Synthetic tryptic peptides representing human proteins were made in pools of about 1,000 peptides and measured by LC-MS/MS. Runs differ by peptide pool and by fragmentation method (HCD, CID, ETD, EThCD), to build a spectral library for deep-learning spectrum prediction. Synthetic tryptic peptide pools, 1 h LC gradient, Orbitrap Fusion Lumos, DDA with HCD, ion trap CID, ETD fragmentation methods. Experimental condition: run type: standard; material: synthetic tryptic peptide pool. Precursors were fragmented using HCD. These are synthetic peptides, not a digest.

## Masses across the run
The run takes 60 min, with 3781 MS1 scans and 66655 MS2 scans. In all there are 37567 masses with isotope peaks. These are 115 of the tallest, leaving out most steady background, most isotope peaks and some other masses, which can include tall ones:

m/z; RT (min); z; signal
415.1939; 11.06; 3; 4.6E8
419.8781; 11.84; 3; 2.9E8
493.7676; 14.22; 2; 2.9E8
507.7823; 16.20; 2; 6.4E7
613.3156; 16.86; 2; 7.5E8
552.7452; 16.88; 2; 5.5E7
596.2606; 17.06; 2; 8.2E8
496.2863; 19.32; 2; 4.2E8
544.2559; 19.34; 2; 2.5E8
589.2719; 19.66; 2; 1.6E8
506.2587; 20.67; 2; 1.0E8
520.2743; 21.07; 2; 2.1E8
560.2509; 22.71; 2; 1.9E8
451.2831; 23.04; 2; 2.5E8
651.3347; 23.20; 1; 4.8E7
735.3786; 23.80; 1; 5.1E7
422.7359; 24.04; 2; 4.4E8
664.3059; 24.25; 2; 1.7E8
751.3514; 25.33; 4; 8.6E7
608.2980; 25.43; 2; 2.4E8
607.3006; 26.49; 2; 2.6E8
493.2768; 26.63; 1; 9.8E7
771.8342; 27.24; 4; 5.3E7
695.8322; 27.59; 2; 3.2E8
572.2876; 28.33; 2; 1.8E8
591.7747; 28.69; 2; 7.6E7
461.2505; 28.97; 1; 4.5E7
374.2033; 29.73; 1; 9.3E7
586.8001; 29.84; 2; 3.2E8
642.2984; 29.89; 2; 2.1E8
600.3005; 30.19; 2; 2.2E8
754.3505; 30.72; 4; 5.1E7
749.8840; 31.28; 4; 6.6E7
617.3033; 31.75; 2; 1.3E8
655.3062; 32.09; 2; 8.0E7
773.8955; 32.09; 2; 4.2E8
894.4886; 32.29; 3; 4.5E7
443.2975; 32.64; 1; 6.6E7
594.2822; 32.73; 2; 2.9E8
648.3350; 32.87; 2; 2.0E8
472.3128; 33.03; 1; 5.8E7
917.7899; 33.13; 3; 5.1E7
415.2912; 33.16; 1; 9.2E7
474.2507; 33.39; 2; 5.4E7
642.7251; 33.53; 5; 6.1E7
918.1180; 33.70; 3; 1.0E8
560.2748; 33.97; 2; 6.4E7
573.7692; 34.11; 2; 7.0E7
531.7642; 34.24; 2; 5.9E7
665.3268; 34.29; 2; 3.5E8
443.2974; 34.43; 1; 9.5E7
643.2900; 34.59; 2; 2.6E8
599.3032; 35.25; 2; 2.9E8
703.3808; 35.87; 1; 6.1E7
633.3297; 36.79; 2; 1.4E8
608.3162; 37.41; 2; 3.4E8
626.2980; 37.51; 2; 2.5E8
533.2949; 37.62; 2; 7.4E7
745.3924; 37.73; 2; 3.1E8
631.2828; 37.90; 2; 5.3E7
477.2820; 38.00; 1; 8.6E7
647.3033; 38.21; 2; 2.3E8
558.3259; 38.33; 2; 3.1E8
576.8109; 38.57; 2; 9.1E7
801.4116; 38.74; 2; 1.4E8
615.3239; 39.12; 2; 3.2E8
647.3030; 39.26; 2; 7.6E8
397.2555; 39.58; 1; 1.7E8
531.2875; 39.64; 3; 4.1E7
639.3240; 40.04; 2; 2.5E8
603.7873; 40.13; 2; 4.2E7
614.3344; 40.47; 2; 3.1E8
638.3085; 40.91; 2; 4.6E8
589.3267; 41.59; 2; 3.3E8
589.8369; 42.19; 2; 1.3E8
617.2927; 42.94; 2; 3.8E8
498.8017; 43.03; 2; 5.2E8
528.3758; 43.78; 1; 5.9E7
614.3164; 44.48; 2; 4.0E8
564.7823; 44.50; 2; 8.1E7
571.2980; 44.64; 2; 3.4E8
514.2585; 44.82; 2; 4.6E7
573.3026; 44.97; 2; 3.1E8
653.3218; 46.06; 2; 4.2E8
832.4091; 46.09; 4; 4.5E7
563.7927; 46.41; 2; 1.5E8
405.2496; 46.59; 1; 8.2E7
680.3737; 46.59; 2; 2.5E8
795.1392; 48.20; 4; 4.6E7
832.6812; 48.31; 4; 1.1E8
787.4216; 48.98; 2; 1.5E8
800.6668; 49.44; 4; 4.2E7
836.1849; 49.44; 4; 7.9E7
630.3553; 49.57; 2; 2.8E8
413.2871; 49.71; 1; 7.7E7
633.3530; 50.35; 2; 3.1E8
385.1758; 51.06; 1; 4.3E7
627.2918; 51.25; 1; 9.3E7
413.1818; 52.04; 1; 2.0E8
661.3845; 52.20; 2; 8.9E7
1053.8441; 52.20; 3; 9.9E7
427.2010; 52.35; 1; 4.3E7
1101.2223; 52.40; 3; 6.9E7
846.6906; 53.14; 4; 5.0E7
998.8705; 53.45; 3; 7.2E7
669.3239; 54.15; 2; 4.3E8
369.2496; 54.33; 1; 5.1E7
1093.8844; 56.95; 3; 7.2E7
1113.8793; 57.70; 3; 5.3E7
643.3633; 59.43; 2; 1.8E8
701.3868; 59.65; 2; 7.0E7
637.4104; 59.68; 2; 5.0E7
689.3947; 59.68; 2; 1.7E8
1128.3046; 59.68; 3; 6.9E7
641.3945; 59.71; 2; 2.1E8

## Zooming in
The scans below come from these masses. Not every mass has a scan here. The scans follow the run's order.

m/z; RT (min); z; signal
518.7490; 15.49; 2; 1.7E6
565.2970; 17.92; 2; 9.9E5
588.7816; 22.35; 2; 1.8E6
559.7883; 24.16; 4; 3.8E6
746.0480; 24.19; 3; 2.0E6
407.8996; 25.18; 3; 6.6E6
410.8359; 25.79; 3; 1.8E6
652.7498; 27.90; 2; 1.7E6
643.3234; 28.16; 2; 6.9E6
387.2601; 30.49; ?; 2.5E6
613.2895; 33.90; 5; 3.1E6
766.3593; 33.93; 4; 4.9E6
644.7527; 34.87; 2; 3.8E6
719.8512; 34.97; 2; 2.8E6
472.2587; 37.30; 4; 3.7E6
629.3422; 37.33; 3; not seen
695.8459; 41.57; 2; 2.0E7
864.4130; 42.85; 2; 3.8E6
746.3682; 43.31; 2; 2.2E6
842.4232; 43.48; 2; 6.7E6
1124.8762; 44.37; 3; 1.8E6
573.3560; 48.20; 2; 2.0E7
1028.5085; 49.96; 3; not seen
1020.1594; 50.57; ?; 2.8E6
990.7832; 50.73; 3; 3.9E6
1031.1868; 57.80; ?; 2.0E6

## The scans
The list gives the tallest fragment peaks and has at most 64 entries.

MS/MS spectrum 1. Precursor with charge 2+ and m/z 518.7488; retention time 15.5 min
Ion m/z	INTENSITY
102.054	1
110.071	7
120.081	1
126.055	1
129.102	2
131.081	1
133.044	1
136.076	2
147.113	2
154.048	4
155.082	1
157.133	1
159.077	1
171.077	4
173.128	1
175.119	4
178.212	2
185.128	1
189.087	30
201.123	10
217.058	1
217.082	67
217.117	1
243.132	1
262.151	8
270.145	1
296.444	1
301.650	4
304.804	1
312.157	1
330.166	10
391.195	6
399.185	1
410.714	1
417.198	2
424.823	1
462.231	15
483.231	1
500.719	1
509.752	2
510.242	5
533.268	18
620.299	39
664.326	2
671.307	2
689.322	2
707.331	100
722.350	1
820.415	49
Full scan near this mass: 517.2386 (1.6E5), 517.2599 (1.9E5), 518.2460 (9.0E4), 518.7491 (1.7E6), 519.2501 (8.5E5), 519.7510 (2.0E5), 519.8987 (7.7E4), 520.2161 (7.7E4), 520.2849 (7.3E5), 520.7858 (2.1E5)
Marked peaks:
  175.12 y1 +R
  262.15 y2 +S
  391.20 y3 +E
  462.23 y4 +A
  533.27 y5 +A
  620.30 y6 +S
  707.33 y7 +S
  820.42 y8 +I
  410.71 y8++
  217.08 b2 +SE
  330.17 b3 +I
  417.20 b4 +S
  301.65 y6-H2O++
  689.32 y7-H2O
  312.16 b3-H2O
  399.19 b4-H2O
  189.09 a2
  131.08 internal SA-CO
  159.08 internal SA
  173.13 internal IS-CO
  201.12 internal IS
  243.13 internal EI
  102.05 E immonium
Best candidate: SEISSAAESR, very strong, 99%

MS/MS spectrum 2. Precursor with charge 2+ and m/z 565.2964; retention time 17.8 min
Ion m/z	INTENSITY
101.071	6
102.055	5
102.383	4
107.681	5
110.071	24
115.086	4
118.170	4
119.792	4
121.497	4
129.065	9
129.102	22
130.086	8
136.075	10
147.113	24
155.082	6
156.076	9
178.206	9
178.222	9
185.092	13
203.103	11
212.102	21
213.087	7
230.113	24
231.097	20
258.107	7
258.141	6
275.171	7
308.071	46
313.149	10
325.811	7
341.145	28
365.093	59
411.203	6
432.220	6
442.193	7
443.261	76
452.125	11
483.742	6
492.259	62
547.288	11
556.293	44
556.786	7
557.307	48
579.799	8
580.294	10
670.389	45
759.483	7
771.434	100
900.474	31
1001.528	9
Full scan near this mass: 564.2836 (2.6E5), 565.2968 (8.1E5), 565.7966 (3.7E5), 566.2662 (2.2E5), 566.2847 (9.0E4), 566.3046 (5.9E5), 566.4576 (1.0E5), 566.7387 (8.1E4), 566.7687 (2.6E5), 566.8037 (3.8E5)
Marked peaks:
  147.11 y1 +K
  275.17 y2 +Q
  443.26 y4 +PA
  557.31 y5 +N
  670.39 y6 +L
  771.43 y7 +T
  900.47 y8 +E
  1001.53 y9 +T
  129.07 b2 +GA
  230.11 b3 +T
  129.10 y1-H2O
  130.09 y1-NH3
  258.14 y2-NH3
  492.26 y9-H2O++
  212.10 b3-H2O
  341.15 b4-H2O
  442.19 b5-H2O
  101.07 a2
  556.29 parent-H2O++
  556.79 parent-NH3++
  203.10 internal TE-CO
  213.09 internal TE-H2O
  231.10 internal TE
  411.20 internal NPAQ
  102.06 E immonium
Best candidate: GATETLNPAQK, very strong, 99%

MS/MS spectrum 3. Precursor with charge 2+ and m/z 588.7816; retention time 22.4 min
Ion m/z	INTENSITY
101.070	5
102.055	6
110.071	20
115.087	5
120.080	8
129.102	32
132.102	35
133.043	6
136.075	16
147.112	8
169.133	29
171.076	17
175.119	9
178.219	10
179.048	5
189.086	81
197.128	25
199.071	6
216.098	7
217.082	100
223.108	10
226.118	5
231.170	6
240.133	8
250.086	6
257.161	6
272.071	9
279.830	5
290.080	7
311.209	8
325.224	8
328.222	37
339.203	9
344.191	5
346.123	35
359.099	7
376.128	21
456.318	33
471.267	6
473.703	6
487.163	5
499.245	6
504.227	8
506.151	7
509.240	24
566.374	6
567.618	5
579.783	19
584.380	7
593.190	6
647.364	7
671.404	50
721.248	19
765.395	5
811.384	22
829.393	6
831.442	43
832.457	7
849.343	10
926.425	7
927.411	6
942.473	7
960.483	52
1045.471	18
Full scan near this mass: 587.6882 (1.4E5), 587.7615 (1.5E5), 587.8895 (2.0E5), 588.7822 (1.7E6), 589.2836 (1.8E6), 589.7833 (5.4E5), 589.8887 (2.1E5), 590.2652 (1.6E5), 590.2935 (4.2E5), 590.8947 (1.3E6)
Marked peaks:
  132.10 y1 +L
  231.17 y2 +V
  328.22 y3 +P
  456.32 y4 +K
  584.38 y5 +Q
  671.40 y6 +S
  831.44 y7 +C[+57.0215]
  960.48 y8 +E
  217.08 b2 +SE
  346.12 b3 +E
  506.15 b4 +C[+57.0215]
  593.19 b5 +S
  721.25 b6 +Q
  849.34 b7 +K
  473.70 b8++ +P
  1045.47 b9 +V
  942.47 y8-H2O
  199.07 b2-H2O
  189.09 a2
  579.78 parent-H2O++
  169.13 internal PV-CO
  197.13 internal PV
  216.10 internal SQ
  257.16 internal QK
  272.07 internal EC[+57.0215]-H2O
  290.08 internal EC[+57.0215]
  325.22 internal KPV
  344.19 internal SQK
  376.13 internal C[+57.0215]SQ
  504.23 internal C[+57.0215]SQK
  101.07 Q immonium
  102.06 E immonium
  133.04 C(cam) immonium
  832.46 y7 M+1
Best candidate: SEEC[+57.0215]SQKPVL, very strong, 99%

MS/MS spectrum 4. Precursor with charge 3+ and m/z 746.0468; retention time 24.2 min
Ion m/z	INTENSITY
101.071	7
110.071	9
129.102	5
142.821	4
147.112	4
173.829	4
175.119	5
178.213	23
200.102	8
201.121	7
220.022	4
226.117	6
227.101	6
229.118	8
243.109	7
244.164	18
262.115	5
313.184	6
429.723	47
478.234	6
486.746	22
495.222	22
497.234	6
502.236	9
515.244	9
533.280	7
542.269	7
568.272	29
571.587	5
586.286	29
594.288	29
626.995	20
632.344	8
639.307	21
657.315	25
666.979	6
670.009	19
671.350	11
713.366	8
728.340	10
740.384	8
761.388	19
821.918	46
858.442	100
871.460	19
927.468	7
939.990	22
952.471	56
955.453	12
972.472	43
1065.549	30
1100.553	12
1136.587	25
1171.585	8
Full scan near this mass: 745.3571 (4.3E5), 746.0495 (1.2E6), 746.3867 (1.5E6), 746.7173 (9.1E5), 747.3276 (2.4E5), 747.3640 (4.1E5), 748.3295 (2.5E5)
Marked peaks:
  147.11 y1 +K
  632.34 y5
  761.39 y6 +E
  858.44 y7 +P
  429.72 y7++
  972.47 y8 +N
  486.75 y8++
  1100.55 y9 +Q
  1171.59 y10 +A
  586.29 y10++
  671.35 y12++ +GL
  821.92 y15++ +TSL
  871.46 y16++ +V
  939.99 y17++ +H
  627.00 y17+++
  670.01 y18+++ +E
  229.12 b2 +VE
  495.22 b4 +EH
  594.29 b5 +V
  952.47 b9
  1065.55 b10 +L
  533.28 b10++
  1136.59 b11 +A
  129.10 y1-H2O
  955.45 y8-NH3
  478.23 y8-NH3++
  542.27 y9-NH3++
  201.12 a2
  740.38 parent-NH3+++
  200.10 internal AQ
  227.10 internal PE
  243.11 internal QN
  313.18 internal LAQ
  101.07 Q immonium
  110.07 H immonium
Best candidate: VEEHVTSLGLAQNPENQSRK, very strong, 99%

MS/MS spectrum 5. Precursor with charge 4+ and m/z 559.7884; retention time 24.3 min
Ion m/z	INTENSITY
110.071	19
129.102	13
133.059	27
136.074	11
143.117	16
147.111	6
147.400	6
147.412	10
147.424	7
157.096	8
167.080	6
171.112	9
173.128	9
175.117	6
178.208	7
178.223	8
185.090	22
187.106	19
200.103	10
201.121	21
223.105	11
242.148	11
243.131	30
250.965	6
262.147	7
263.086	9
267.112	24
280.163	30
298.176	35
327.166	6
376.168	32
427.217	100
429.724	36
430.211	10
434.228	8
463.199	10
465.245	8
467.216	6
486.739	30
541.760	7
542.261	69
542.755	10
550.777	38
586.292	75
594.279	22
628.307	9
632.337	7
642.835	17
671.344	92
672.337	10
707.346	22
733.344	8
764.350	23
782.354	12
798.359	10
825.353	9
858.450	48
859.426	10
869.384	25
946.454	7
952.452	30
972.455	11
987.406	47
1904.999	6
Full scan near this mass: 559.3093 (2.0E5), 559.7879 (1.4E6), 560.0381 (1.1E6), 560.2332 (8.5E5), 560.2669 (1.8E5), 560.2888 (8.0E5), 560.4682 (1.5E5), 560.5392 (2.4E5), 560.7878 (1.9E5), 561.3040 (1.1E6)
Same neutral mass as scan 4, at another charge and at about the same time. Recurring here: scan 4's y1, y5, y7, y7++, y8, y8++, y10++ and y12++.
Marked peaks:
  147.11 y1 +K
  632.34 y5
  858.45 y7 +PE
  429.72 y7++
  972.46 y8 +N
  486.74 y8++
  550.78 y9++ +Q
  586.29 y10++ +A
  642.84 y11++ +L
  671.34 y12++ +G
  594.28 b5
  782.35 b7 +TS
  952.45 b9 +LG
  129.10 y1-H2O
  187.11 y3-NH3++
  541.76 y9-H2O++
  542.26 y9-NH3++
  764.35 b7-H2O
  201.12 a2
  143.12 internal LG-CO
  171.11 internal LG
  200.10 internal AQ
  242.15 internal GLA
  467.22 internal EHVT
  110.07 H immonium
  542.76 y9-NH3++ M+1
Best candidate: VEEHVTSLGLAQNPENQSRK, very strong, 99%

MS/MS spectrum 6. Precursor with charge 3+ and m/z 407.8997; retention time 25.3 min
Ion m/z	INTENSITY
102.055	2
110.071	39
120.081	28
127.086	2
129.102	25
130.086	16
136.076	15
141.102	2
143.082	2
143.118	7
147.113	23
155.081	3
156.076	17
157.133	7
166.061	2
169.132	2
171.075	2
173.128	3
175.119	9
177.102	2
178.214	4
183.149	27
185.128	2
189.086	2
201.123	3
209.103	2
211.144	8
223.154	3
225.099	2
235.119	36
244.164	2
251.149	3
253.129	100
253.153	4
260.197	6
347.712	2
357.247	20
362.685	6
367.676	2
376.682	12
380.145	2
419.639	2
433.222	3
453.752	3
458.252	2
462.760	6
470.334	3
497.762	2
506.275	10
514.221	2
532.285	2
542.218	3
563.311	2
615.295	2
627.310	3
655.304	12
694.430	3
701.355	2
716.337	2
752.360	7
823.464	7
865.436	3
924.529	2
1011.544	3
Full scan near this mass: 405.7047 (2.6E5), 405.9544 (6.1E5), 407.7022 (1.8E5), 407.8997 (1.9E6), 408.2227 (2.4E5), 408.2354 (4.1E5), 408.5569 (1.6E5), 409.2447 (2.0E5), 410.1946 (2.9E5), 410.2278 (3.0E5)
Marked peaks:
  147.11 y1 +K
  260.20 y2 +L
  357.25 y3 +P
  470.33 y4 +I
  694.43 y6 +SH
  347.71 y6++
  823.46 y7 +E
  462.76 y8++ +T
  1011.54 y9 +S
  506.28 y9++
  211.14 b2 +PL
  615.30 b6
  752.36 b7 +H
  376.68 b7++
  865.44 b8 +I
  433.22 b8++
  129.10 y1-H2O
  130.09 y1-NH3
  453.75 y8-H2O++
  497.76 y9-NH3++
  367.68 b7-H2O++
  183.15 a2
  102.06 E immonium
  110.07 H immonium
Best candidate: PLSTESHIPLK, very strong, 99%

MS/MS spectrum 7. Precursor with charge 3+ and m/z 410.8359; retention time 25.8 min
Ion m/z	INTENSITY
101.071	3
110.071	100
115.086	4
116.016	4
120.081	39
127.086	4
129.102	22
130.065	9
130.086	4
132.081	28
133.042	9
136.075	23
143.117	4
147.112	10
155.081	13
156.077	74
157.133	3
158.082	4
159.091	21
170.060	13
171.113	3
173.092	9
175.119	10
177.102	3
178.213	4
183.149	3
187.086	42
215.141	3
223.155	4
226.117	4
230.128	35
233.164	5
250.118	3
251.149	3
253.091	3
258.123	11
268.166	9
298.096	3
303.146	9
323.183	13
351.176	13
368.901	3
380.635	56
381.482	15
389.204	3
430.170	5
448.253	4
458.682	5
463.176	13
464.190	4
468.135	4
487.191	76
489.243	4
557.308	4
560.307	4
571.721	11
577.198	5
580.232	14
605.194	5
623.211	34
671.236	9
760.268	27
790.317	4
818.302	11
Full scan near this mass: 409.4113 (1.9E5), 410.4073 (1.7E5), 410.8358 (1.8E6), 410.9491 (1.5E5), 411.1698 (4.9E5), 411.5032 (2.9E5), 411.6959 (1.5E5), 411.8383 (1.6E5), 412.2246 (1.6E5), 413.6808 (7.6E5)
Marked peaks:
  173.09 y2 +GP
  430.17 b5
  155.08 y2-H2O
  226.12 y3-H2O
  101.07 a2
Best candidate: AGGEDAGAGGEDAGP, very weak, 35%

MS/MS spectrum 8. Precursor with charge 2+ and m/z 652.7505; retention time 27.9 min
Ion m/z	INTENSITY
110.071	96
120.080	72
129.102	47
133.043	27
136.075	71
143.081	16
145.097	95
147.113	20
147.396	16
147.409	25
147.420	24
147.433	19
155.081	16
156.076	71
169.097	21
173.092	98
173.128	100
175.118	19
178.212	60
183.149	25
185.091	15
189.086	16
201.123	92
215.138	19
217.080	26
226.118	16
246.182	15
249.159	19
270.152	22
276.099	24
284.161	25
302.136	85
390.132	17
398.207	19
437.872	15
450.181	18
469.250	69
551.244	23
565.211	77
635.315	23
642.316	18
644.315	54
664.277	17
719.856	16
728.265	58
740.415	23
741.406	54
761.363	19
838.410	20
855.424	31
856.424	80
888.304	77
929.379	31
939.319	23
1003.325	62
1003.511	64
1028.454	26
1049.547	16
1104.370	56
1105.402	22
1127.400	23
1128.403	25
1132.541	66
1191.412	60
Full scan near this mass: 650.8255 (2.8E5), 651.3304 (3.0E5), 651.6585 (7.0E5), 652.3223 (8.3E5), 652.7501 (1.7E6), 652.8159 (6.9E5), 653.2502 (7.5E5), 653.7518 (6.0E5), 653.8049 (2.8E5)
Marked peaks:
  156.08 y1 +H
  450.18 y3 +M[+15.9949]F
  565.21 y4 +D
  728.27 y5 +Y
  888.30 y6 +C[+57.0215]
  1003.33 y7 +D
  1104.37 y8 +T
  1191.41 y9 +S
  201.12 b2 +IS
  664.28 y5-CH4SO
  939.32 y7-CH4SO
  1127.40 y9-CH4SO
  284.16 b3-H2O
  173.13 a2
  110.07 H immonium
  120.08 F immonium
  133.04 C(cam) immonium
  136.08 Y immonium
  1128.40 y9-CH4SO M+1
Best candidate: ISTDC[+57.0215]YDM[+15.9949]FH, very strong, 99%

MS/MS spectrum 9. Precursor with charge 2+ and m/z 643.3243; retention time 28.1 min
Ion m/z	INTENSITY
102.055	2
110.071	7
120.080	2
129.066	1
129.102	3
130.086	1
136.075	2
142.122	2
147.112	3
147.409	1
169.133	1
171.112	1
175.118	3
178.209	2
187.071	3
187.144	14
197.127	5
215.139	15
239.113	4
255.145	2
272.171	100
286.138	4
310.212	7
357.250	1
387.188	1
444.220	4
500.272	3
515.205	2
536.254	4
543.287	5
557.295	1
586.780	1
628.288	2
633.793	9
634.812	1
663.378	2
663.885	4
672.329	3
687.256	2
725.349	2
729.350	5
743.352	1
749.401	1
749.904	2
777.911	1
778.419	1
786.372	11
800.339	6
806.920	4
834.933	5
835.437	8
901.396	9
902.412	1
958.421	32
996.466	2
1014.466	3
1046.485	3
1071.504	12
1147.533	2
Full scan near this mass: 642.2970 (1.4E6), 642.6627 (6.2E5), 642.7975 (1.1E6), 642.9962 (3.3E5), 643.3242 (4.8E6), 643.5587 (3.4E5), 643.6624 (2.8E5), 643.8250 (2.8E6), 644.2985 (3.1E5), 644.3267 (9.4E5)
Marked peaks:
  175.12 y1 +R
  272.17 y2 +P
  444.22 y4 +GD
  543.29 y5 +V
  672.33 y6 +E
  729.35 y7 +G
  786.37 y8 +G
  901.40 y9 +D
  958.42 y10 +G
  1071.50 y11 +I
  536.25 y11++
  586.78 y12++ +T
  215.14 b2 +LT
  500.27 b5 +IGD
  557.30 b6 +G
  743.35 b8 +GE
  1014.47 b11 +VGD
  255.15 y2-NH3
  197.13 b2-H2O
  310.21 b3-H2O
  725.35 b8-H2O
  996.47 b11-H2O
  187.14 a2
  634.81 parent-NH3++
  171.11 internal IG
  187.07 internal GE
  286.14 internal IGD
  387.19 internal TIGD
  102.06 E immonium
  902.41 y9 M+1
Best candidate: LTIGDGGEVGDPR, very strong, 99%

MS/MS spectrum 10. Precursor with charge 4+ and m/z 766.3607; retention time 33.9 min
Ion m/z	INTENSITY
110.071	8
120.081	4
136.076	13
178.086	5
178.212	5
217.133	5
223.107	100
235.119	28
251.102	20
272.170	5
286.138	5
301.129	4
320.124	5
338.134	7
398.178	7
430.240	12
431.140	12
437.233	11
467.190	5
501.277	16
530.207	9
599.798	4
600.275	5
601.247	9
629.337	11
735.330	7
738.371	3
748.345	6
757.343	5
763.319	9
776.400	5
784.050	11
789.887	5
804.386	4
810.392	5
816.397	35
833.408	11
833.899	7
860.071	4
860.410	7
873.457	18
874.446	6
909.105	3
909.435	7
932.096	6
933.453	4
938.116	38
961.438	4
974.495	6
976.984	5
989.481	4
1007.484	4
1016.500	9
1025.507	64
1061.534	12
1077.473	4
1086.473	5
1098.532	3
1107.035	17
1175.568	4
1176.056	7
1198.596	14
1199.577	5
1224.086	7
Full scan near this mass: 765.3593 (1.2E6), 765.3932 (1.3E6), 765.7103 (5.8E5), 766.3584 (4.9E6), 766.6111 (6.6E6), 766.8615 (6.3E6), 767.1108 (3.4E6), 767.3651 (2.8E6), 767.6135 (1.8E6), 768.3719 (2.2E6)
Marked peaks:
  272.17 y2 +PR
  430.24 y4 +GT
  501.28 y5 +A
  629.34 y6 +Q
  776.40 y7 +F
  873.46 y8 +P
  437.23 y8++
  974.50 y9 +T
  1061.53 y10 +S
  1198.60 y11 +H
  599.80 y11++
  789.89 y15++
  833.41 y16++ +S
  933.45 y18++ +SL
  976.98 y19++ +S
  938.12 y26+++
  251.10 b2 +YS
  398.18 b3 +F
  763.32 b6 +MPH
  1086.47 b20-H2O++
  223.11 a2
  735.33 a6
  235.12 internal PH
  286.14 internal STP
  301.13 internal HY
  110.07 H immonium
  120.08 F immonium
  136.08 Y immonium
  833.90 y16++ M+1
  874.45 y8 M+1
Best candidate: YSFMPHYPSSSLSSGHVHSTPFQAGTPR, very strong, 99%

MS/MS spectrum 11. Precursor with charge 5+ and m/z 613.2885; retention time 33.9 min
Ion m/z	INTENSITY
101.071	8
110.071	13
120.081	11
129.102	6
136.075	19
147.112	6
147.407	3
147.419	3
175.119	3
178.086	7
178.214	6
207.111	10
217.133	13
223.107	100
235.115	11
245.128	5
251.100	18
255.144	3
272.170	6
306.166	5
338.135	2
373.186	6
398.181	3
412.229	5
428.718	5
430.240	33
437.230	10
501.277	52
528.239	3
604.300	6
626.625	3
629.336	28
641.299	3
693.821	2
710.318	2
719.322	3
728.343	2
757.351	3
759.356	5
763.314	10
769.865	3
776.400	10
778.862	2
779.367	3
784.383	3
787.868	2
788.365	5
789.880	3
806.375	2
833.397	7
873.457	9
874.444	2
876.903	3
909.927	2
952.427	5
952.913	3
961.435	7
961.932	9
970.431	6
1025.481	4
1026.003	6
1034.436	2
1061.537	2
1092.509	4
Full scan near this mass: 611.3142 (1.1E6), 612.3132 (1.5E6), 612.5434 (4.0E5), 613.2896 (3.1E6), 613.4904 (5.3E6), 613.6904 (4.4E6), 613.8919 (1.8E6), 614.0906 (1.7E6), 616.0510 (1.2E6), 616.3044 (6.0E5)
Same neutral mass as scan 10, at another charge and at about the same time. Shared peaks include that scan's y5, y6, y7, y8, y8++, y10, y15++ and y16++.
Marked peaks:
  175.12 y1 +R
  272.17 y2 +P
  430.24 y4 +GT
  501.28 y5 +A
  629.34 y6 +Q
  776.40 y7 +F
  873.46 y8 +P
  437.23 y8++
  1061.54 y10 +ST
  789.88 y15++
  833.40 y16++ +S
  251.10 b2 +YS
  763.31 b6
  255.14 y2-NH3
  412.23 y4-H2O
  207.11 y4-NH3++
  306.17 y6-H2O++
  428.72 y8-NH3++
  223.11 a2
  217.13 internal PF-CO
  235.12 internal PH
  245.13 internal PF
  373.19 internal PFQ
  398.18 internal PHY
  101.07 Q immonium
  110.07 H immonium
  120.08 F immonium
  136.08 Y immonium
Best candidate: YSFMPHYPSSSLSSGHVHSTPFQAGTPR, strong, 90%

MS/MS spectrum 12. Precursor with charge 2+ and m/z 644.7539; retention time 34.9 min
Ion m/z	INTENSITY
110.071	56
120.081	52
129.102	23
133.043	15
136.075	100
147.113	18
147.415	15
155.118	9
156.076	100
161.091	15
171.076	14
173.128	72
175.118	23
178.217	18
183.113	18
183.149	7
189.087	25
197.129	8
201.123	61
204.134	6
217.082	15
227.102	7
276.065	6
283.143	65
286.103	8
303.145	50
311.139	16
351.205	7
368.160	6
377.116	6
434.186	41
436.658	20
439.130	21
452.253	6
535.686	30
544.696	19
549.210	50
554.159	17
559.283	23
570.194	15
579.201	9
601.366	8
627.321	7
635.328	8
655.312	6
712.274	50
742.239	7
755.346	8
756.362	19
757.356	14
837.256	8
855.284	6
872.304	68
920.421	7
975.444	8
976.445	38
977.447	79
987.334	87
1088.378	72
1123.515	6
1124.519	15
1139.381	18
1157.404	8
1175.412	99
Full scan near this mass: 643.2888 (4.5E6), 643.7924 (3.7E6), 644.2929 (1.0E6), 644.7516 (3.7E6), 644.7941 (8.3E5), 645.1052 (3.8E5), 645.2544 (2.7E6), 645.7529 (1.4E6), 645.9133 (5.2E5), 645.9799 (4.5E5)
Against scan 8, the neutral mass is about 15.99 Da lighter. Recurring here: that scan's b2 and y1. Moved by the same mass: scan 8's y3 to 434.19, y4 to 549.21, y5 to 712.27, y6 to 872.30, y7 to 987.33.
Marked peaks:
  156.08 y1 +H
  303.15 y2 +F
  434.19 y3 +M
  549.21 y4 +D
  712.27 y5 +Y
  872.30 y6 +C[+57.0215]
  436.66 y6++
  987.33 y7 +D
  1088.38 y8 +T
  544.70 y8++
  1175.41 y9 +S
  201.12 b2 +IS
  535.69 y8-H2O++
  1157.40 y9-H2O
  579.20 y9-H2O++
  183.11 b2-H2O
  173.13 a2
  161.09 internal ST-CO
  171.08 internal ST-H2O
  189.09 internal ST
  217.08 internal TD
  276.07 internal DC[+57.0215]
  377.12 internal TDC[+57.0215]
  439.13 internal DC[+57.0215]Y
  554.16 internal DC[+57.0215]YD
  110.07 H immonium
  120.08 F immonium
  133.04 C(cam) immonium
  136.08 Y immonium
Best candidate: ISTDC[+57.0215]YDMFH, very strong, 99%

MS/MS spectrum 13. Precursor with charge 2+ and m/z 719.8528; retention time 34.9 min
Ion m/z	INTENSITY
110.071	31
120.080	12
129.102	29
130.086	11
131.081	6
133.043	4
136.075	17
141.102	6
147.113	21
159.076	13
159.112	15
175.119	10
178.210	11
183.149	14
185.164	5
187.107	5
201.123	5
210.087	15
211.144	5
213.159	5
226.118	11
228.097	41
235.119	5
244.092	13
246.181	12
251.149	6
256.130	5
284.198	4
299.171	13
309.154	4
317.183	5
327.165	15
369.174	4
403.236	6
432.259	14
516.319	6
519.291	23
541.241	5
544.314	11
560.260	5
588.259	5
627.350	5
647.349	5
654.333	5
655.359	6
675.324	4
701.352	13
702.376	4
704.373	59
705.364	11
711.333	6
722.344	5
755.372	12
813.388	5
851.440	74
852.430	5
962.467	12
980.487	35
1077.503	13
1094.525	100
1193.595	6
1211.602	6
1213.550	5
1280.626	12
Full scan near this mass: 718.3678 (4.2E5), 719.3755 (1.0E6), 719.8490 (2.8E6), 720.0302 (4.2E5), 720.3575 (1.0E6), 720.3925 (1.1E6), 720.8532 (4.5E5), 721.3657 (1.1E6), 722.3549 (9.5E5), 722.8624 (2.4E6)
Marked peaks:
  147.11 y1 +K
  246.18 y2 +V
  432.26 y3 +W
  519.29 y4 +S
  647.35 y5 +Q
  704.37 y6 +G
  851.44 y7 +F
  980.49 y8 +E
  1094.53 y9 +N
  1193.60 y10 +V
  1280.63 y11 +S
  159.08 b2 +AS
  588.26 b6
  129.10 y1-H2O
  130.09 y1-NH3
  962.47 y8-H2O
  1077.50 y9-NH3
  675.32 y12-H2O++
  228.10 b3-H2O
  327.17 b4-H2O
  131.08 a2
  560.26 a6
  711.33 parent-NH3++
  159.11 internal SV-CO
  187.11 internal SV
  244.09 internal NE
  120.08 F immonium
  705.36 y6 M+1
  852.43 y7 M+1
Best candidate: ASSVNEFGQSWVK, very strong, 99%

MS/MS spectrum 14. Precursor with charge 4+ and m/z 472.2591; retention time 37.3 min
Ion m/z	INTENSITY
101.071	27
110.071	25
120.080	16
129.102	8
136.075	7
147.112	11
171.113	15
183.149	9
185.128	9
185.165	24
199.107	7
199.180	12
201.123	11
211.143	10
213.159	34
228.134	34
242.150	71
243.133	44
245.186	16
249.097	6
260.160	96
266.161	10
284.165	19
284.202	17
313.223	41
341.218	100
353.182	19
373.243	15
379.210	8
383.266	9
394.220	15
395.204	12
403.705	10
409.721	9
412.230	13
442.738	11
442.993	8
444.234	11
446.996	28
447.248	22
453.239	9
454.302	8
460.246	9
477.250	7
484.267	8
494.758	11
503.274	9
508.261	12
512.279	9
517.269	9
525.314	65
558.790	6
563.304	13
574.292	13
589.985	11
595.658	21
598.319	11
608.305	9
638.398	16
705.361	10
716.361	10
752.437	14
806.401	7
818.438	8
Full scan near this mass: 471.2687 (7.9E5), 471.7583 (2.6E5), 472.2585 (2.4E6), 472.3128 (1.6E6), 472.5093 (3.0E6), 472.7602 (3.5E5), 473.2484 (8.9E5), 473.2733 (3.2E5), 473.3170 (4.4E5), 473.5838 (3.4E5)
Marked peaks:
  147.11 y1 +K
  412.23 y3 +QH
  525.31 y4 +L
  638.40 y5 +L
  752.44 y6 +N
  484.27 y8++ +SQ
  598.32 y10++ +DL
  563.30 y14+++
  595.66 y15+++ +P
  447.00 y15++++
  199.11 b2 +TP
  806.40 b7
  403.71 b7++
  460.25 b8++ +L
  129.10 y1-H2O
  266.16 y2-H2O
  394.22 y3-H2O
  395.20 y3-NH3
  494.76 b9-H2O++
  558.79 b10-H2O++
  171.11 a2
  341.22 internal NLL
  379.21 internal LQH
  477.25 internal PLEH
  705.36 internal PLEHLD
  101.07 Q immonium
  110.07 H immonium
  447.25 y15++++ M+1
Best candidate: TPLEHLDLSQNLLQHK, very strong, 99%

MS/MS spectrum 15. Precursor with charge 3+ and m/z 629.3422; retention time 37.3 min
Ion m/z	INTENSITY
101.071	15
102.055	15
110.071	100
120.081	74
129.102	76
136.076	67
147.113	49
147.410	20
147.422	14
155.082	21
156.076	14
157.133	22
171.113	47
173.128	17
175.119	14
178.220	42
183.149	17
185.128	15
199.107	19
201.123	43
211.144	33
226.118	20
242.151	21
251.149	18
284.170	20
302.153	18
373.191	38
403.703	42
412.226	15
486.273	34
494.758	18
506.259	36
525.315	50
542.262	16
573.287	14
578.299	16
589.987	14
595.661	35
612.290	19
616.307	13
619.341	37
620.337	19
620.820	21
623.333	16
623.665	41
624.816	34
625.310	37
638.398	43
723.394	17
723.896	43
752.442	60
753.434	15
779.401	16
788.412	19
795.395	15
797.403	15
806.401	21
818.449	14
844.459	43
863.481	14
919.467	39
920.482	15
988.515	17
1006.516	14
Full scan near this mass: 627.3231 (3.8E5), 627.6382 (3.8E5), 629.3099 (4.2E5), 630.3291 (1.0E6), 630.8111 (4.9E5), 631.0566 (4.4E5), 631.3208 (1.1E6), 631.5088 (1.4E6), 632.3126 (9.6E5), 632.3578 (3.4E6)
The same neutral mass as scan 14, in a different charge state and at about the same time. Recurring here: scan 14's b7, b7++, y1, y3, y4, y5, y6 and y15+++.
Marked peaks:
  147.11 y1 +K
  284.17 y2 +H
  412.23 y3 +Q
  525.32 y4 +L
  638.40 y5 +L
  752.44 y6 +N
  723.39 y12++
  844.46 y14++ +LE
  595.66 y15+++ +P
  199.11 b2 +TP
  578.30 b5 +LEH
  806.40 b7 +LD
  403.70 b7++
  919.47 b8 +L
  1006.52 b9 +S
  624.82 b11++ +QN
  129.10 y1-H2O
  863.48 y7-NH3
  779.40 y13-NH3++
  988.52 b9-H2O
  494.76 b9-H2O++
  616.31 b11-NH3++
  171.11 a2
  623.33 parent-H2O+++
  623.67 parent-NH3+++
  173.13 internal LS-CO
  183.15 internal PL-CO
  201.12 internal LS
  211.14 internal PL
  242.15 internal LQ
  251.15 internal HL
  101.07 Q immonium
  102.06 E immonium
  110.07 H immonium
  625.31 b11++ M+1
  753.43 y6 M+1
  920.48 b8 M+1
Best candidate: TPLEHLDLSQNLLQHK, very strong, 99%

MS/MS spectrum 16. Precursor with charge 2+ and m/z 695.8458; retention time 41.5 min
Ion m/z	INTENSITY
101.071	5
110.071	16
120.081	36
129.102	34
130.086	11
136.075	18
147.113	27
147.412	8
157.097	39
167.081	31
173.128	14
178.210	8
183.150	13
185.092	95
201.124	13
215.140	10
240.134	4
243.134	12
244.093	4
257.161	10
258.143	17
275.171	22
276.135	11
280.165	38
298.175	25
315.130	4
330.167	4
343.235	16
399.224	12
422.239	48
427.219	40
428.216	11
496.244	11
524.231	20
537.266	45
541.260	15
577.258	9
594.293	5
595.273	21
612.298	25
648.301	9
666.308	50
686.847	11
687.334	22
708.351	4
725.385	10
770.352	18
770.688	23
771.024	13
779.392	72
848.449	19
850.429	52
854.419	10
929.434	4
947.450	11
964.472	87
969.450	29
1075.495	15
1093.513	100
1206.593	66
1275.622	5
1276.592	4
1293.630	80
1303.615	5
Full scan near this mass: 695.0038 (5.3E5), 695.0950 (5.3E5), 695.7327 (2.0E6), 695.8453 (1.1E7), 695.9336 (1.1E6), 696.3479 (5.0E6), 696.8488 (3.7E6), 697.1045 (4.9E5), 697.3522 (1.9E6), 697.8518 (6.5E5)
Marked peaks:
  147.11 y1 +K
  275.17 y2 +Q
  422.24 y3 +F
  537.27 y4 +D
  666.31 y5 +E
  779.39 y6 +L
  850.43 y7 +A
  964.47 y8 +N
  1093.51 y9 +E
  1206.59 y10 +I
  1293.63 y11 +S
  185.09 b2 +PS
  298.18 b3 +I
  427.22 b4 +E
  541.26 b5 +N
  612.30 b6 +A
  725.39 b7 +L
  854.42 b8 +E
  969.45 b9 +D
  129.10 y1-H2O
  130.09 y1-NH3
  257.16 y2-H2O
  258.14 y2-NH3
  648.30 y5-H2O
  947.45 y8-NH3
  1075.50 y9-H2O
  1275.62 y11-H2O
  1276.59 y11-NH3
  167.08 b2-H2O
  280.17 b3-H2O
  524.23 b5-NH3
  594.29 b6-H2O
  595.27 b6-NH3
  708.35 b7-NH3
  157.10 a2
  399.22 a4
  686.85 parent-H2O++
  687.33 parent-NH3++
  173.13 internal SI-CO
  201.12 internal SI
  215.14 internal IE-CO
  243.13 internal IE
  244.09 internal EN
  276.14 internal FQ
  315.13 internal ENA
  330.17 internal SIE
  428.22 internal IENA
  101.07 Q immonium
  120.08 F immonium
Best candidate: PSIENALEDFQK, very strong, 99%

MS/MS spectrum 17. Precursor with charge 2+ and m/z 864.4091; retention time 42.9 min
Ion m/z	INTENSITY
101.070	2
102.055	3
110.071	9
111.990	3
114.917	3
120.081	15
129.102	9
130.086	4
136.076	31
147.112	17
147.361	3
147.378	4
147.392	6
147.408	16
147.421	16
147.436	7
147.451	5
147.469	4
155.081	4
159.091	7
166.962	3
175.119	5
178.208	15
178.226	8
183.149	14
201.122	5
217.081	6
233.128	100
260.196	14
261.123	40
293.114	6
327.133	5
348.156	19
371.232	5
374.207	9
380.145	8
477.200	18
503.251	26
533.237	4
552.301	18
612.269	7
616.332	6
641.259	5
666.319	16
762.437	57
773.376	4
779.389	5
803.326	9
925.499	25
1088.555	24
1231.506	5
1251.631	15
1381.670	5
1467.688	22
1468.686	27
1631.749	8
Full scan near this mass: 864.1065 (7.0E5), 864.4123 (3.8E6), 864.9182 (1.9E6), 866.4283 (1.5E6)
Marked peaks:
  147.11 y1 +K
  260.20 y2 +I
  552.30 y4 +YE
  762.44 y6 +PI
  925.50 y7 +Y
  1088.56 y8 +Y
  1251.63 y9 +Y
  1467.69 y11 +SE
  261.12 b2 +PY
  348.16 b3 +S
  477.20 b4 +E
  803.33 b6 +YY
  129.10 y1-H2O
  130.09 y1-NH3
  371.23 y3-H2O
  233.13 a2
  217.08 internal SE
  293.11 internal EY
  327.13 internal YY
  374.21 internal YPI
  380.15 internal YSE
  503.25 internal PIYE
  616.33 internal PIYEI
  102.06 E immonium
  136.08 Y immonium
  1468.69 y11 M+1
Best candidate: PYSEYYYPIYEIK, strong, 90%

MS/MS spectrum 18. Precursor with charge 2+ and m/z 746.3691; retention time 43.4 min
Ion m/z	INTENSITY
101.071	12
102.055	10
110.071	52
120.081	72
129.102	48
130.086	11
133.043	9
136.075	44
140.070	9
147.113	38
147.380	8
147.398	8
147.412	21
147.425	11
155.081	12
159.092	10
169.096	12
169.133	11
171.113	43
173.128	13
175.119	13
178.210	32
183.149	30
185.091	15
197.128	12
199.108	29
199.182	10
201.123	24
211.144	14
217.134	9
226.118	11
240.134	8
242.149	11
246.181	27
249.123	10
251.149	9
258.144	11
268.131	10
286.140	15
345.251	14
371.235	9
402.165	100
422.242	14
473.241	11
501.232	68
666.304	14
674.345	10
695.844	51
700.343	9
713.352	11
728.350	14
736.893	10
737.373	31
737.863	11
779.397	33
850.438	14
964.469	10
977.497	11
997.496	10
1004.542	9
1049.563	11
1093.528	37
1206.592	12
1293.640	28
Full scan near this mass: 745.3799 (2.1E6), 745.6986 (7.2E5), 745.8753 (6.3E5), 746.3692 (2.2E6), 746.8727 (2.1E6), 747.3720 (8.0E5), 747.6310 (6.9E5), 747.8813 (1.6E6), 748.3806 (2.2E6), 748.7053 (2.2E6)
Compared with scan 16, this peptide measures about 101.05 Da heavier. The peaks in common include that scan's y3, y5, y6, y7, y8, y9, y10 and y11. Shifted by that mass: scan 16's b2 to 286.14 (b3 here), b6 to 713.35 (b7 here).
Marked peaks:
  147.11 y1 +K
  422.24 y3 +FQ
  666.30 y5 +ED
  779.40 y6 +L
  850.44 y7 +A
  964.47 y8 +N
  1093.53 y9 +E
  1206.59 y10 +I
  1293.64 y11 +S
  695.84 y12++ +P
  199.11 b2 +TP
  286.14 b3 +S
  713.35 b7
  129.10 y1-H2O
  130.09 y1-NH3
  268.13 b3-H2O
  171.11 a2
  258.14 a3
  737.37 parent-H2O++
  737.86 parent-NH3++
  101.07 Q immonium
  102.06 E immonium
  120.08 F immonium
Best candidate: TPSIENALEDFQK, very strong, 99%

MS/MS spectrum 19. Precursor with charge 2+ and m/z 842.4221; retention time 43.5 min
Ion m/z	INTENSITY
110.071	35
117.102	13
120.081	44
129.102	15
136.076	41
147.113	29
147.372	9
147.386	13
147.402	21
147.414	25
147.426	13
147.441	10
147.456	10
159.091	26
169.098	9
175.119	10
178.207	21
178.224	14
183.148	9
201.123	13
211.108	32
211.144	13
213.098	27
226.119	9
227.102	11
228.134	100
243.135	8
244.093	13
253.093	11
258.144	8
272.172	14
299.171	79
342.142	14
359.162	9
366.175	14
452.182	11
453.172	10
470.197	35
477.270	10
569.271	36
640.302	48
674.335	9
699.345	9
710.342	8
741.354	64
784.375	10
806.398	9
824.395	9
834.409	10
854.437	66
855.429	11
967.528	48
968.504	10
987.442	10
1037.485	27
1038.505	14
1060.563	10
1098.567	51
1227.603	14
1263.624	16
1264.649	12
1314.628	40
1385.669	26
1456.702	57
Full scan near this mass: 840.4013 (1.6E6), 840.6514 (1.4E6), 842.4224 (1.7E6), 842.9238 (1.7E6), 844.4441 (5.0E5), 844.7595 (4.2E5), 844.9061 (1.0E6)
Marked peaks:
  213.10 y2 +HG
  342.14 y3 +E
  470.20 y4 +Q
  569.27 y5 +V
  640.30 y6 +A
  741.35 y7 +T
  854.44 y8 +L
  967.53 y9 +L
  1098.57 y10 +M
  1227.60 y11 +E
  1314.63 y12 +S
  1385.67 y13 +A
  1456.70 y14 +A
  228.13 b2 +VQ
  299.17 b3 +A
  452.18 y4-H2O
  453.17 y4-NH3
  784.38 y15-NH3++
  211.11 b2-NH3
  110.07 H immonium
  855.43 y8 M+1
Best candidate: VQAASEMLLTAVQEHG, very strong, 99%

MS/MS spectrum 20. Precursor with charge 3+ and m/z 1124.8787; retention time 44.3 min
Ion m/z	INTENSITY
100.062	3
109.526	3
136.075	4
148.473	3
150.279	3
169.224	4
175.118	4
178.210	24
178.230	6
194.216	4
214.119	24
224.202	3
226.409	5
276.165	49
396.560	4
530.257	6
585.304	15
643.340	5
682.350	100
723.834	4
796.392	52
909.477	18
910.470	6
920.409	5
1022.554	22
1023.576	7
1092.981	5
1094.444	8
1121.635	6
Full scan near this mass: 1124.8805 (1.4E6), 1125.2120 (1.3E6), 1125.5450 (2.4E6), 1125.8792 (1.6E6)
Marked peaks:
  175.12 y1 +R
  276.17 y2 +T
  585.30 y5 +PPD
  682.35 y6 +P
  796.39 y7 +N
  909.48 y8 +I
  1022.55 y9 +L
  1121.64 y10 +V
  214.12 b2 +VN
  530.26 b5-NH3
  643.34 b6-NH3
  136.08 Y immonium
  910.47 y8 M+1
Best candidate: VNLGYLQDEM[+15.9949]NDHQNTLSYVLINPPPDTR, strong, 90%

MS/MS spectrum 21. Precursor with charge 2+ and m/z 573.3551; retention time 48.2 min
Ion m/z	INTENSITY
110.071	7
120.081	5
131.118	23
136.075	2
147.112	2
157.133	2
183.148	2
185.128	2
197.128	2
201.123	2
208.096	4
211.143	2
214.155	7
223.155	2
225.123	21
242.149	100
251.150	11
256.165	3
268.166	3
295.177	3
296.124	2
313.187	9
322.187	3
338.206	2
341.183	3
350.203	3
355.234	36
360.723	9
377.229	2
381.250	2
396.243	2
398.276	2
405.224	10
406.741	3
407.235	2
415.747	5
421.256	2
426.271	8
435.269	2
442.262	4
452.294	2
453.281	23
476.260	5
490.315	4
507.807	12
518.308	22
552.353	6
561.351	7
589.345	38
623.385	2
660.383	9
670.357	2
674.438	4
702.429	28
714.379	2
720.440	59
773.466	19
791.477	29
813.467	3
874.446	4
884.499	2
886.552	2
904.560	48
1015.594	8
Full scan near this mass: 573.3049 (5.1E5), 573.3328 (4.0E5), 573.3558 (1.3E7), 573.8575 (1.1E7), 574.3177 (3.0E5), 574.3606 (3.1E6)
Marked peaks:
  453.28 y4
  552.35 y5 +V
  623.39 y6 +A
  720.44 y7 +P
  360.72 y7++
  791.48 y8 +A
  396.24 y8++
  904.56 y9 +L
  242.15 b2 +IQ
  355.23 b3 +L
  426.27 b4 +A
  415.75 b8++
  507.81 b10++ +LA
  185.13 y2-H2O
  435.27 y4-H2O
  1015.59 y10-NH3
  225.12 b2-NH3
  338.21 b3-NH3
  813.47 b8-NH3
  406.74 b8-H2O++
  407.24 b8-NH3++
  214.16 a2
  398.28 a4
  223.16 internal HL-CO
  251.15 internal HL
  268.17 internal PAV
  313.19 internal QLA
  322.19 internal HLA
  405.22 internal PAVH
  421.26 internal AVHL
  518.31 internal PAVHL
  589.35 internal PAVHLA
  110.07 H immonium
Best candidate: IQLAPAVHLAL, very strong, 99%

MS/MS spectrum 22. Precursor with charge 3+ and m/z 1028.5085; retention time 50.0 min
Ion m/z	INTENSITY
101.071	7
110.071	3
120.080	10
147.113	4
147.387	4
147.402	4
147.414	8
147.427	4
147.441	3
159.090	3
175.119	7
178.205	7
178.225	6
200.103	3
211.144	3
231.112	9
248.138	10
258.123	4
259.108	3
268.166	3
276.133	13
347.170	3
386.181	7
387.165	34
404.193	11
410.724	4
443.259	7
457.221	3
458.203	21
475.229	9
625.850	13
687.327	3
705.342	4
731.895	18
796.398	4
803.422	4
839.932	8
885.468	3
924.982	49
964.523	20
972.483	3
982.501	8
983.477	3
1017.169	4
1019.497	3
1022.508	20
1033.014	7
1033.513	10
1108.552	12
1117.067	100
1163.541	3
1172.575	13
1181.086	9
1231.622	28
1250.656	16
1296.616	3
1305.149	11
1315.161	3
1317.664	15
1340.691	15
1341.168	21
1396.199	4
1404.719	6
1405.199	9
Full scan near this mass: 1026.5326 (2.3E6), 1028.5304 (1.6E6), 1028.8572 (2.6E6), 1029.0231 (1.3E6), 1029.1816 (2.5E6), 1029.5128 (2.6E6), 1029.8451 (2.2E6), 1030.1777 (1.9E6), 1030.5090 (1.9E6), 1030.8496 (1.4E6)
Marked peaks:
  175.12 y1 +R
  410.72 y7++
  625.85 y11++
  731.90 y13++ +PD
  796.40 y14++ +E
  839.93 y15++ +S
  924.98 y17++ +GL
  982.50 y18++ +D
  1033.01 y19++ +T
  1117.07 y21++ +PA
  1181.09 y22++ +Q
  1231.62 y23++ +T
  1305.15 y24++ +F
  1340.69 y25++ +A
  1404.72 y26++ +Q
  276.13 b2 +QF
  404.19 b3 +Q
  475.23 b4 +A
  1019.50 b9
  803.42 y7-NH3
  1108.55 y21-NH3++
  1172.58 y22-NH3++
  1296.62 y24-NH3++
  1396.20 y26-NH3++
  258.12 b2-H2O
  259.11 b2-NH3
  386.18 b3-H2O
  387.17 b3-NH3
  457.22 b4-H2O
  458.20 b4-NH3
  705.34 b6-H2O
  101.07 a1
  248.14 a2
  1022.51 parent-H2O+++
  200.10 internal QA
  347.17 internal FQA
  120.08 F immonium
  1033.51 y19++ M+1
  1405.20 y26++ M+1
Best candidate: QFQAFTQPATDGLSEPDVFAIAPFRSSR, very strong, 99%

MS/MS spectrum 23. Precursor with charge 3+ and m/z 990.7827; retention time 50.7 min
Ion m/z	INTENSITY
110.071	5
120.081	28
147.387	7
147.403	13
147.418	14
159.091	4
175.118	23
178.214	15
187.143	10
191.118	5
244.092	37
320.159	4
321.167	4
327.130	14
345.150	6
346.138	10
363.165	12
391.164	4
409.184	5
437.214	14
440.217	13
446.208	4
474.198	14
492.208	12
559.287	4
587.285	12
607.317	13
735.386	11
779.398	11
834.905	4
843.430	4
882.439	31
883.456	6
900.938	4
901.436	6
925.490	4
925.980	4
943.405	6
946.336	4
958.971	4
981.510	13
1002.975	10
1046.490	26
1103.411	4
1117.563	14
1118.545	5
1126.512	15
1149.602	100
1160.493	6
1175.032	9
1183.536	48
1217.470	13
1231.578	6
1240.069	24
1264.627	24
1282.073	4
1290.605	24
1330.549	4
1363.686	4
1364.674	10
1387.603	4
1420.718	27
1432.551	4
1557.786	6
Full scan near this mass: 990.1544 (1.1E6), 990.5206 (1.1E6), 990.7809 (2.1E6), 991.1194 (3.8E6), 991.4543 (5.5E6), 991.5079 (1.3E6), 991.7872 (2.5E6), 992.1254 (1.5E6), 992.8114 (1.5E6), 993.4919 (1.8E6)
Marked peaks:
  175.12 y1 +R
  437.21 y3 +FD
  607.32 y5 +AV
  735.39 y6 +Q
  882.44 y7 +F
  981.51 y8 +V
  1149.60 y10 +PA
  1264.63 y11 +D
  1363.69 y12 +V
  1420.72 y13 +G
  1557.79 y14 +H
  779.40 y14++
  843.43 y15++ +Q
  900.94 y16++ +D
  1002.98 y18++ +GF
  1046.49 y19++ +S
  1126.51 y20++ +C[+57.0215]
  1183.54 y21++ +N
  1240.07 y22++ +I
  1290.61 y23++ +T
  244.09 b3 +GDA
  391.16 b4 +F
  492.21 b5 +T
  834.91 y15-NH3++
  1175.03 y21-NH3++
  1231.58 y22-NH3++
  1282.07 y23-NH3++
  474.20 b5-H2O
  587.29 b6-H2O
  363.17 a4
  320.16 internal AFT
  409.18 internal HGVD
  110.07 H immonium
  120.08 F immonium
  883.46 y7 M+1
  901.44 y16++ M+1
Best candidate: GDAFTINC[+57.0215]SGFDQHGVDPAVFQAVFDR, strong, 90%

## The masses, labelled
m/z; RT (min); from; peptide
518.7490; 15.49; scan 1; SEISSAAESR
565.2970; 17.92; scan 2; GATETLNPAQK
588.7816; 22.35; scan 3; SEEC[+57.0215]SQKPVL
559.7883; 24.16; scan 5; VEEHVTSLGLAQNPENQSRK
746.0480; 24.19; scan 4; VEEHVTSLGLAQNPENQSRK
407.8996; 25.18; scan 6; PLSTESHIPLK
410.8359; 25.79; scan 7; AGGEDAGAGGEDAGP (only a guess)
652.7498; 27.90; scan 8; ISTDC[+57.0215]YDM[+15.9949]FH
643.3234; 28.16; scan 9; LTIGDGGEVGDPR
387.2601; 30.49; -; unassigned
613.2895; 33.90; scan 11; YSFMPHYPSSSLSSGHVHSTPFQAGTPR
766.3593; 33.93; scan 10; YSFMPHYPSSSLSSGHVHSTPFQAGTPR
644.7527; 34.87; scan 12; ISTDC[+57.0215]YDMFH
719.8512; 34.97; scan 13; ASSVNEFGQSWVK
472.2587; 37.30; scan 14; TPLEHLDLSQNLLQHK
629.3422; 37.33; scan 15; TPLEHLDLSQNLLQHK
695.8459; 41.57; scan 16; PSIENALEDFQK
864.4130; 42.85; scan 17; PYSEYYYPIYEIK
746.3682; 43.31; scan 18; TPSIENALEDFQK
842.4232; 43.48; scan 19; VQAASEMLLTAVQEHG
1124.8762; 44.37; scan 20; VNLGYLQDEM[+15.9949]NDHQNTLSYVLINPPPDTR
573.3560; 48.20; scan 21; IQLAPAVHLAL
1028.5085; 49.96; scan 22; QFQAFTQPATDGLSEPDVFAIAPFRSSR
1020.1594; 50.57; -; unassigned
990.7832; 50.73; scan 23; GDAFTINC[+57.0215]SGFDQHGVDPAVFQAVFDR
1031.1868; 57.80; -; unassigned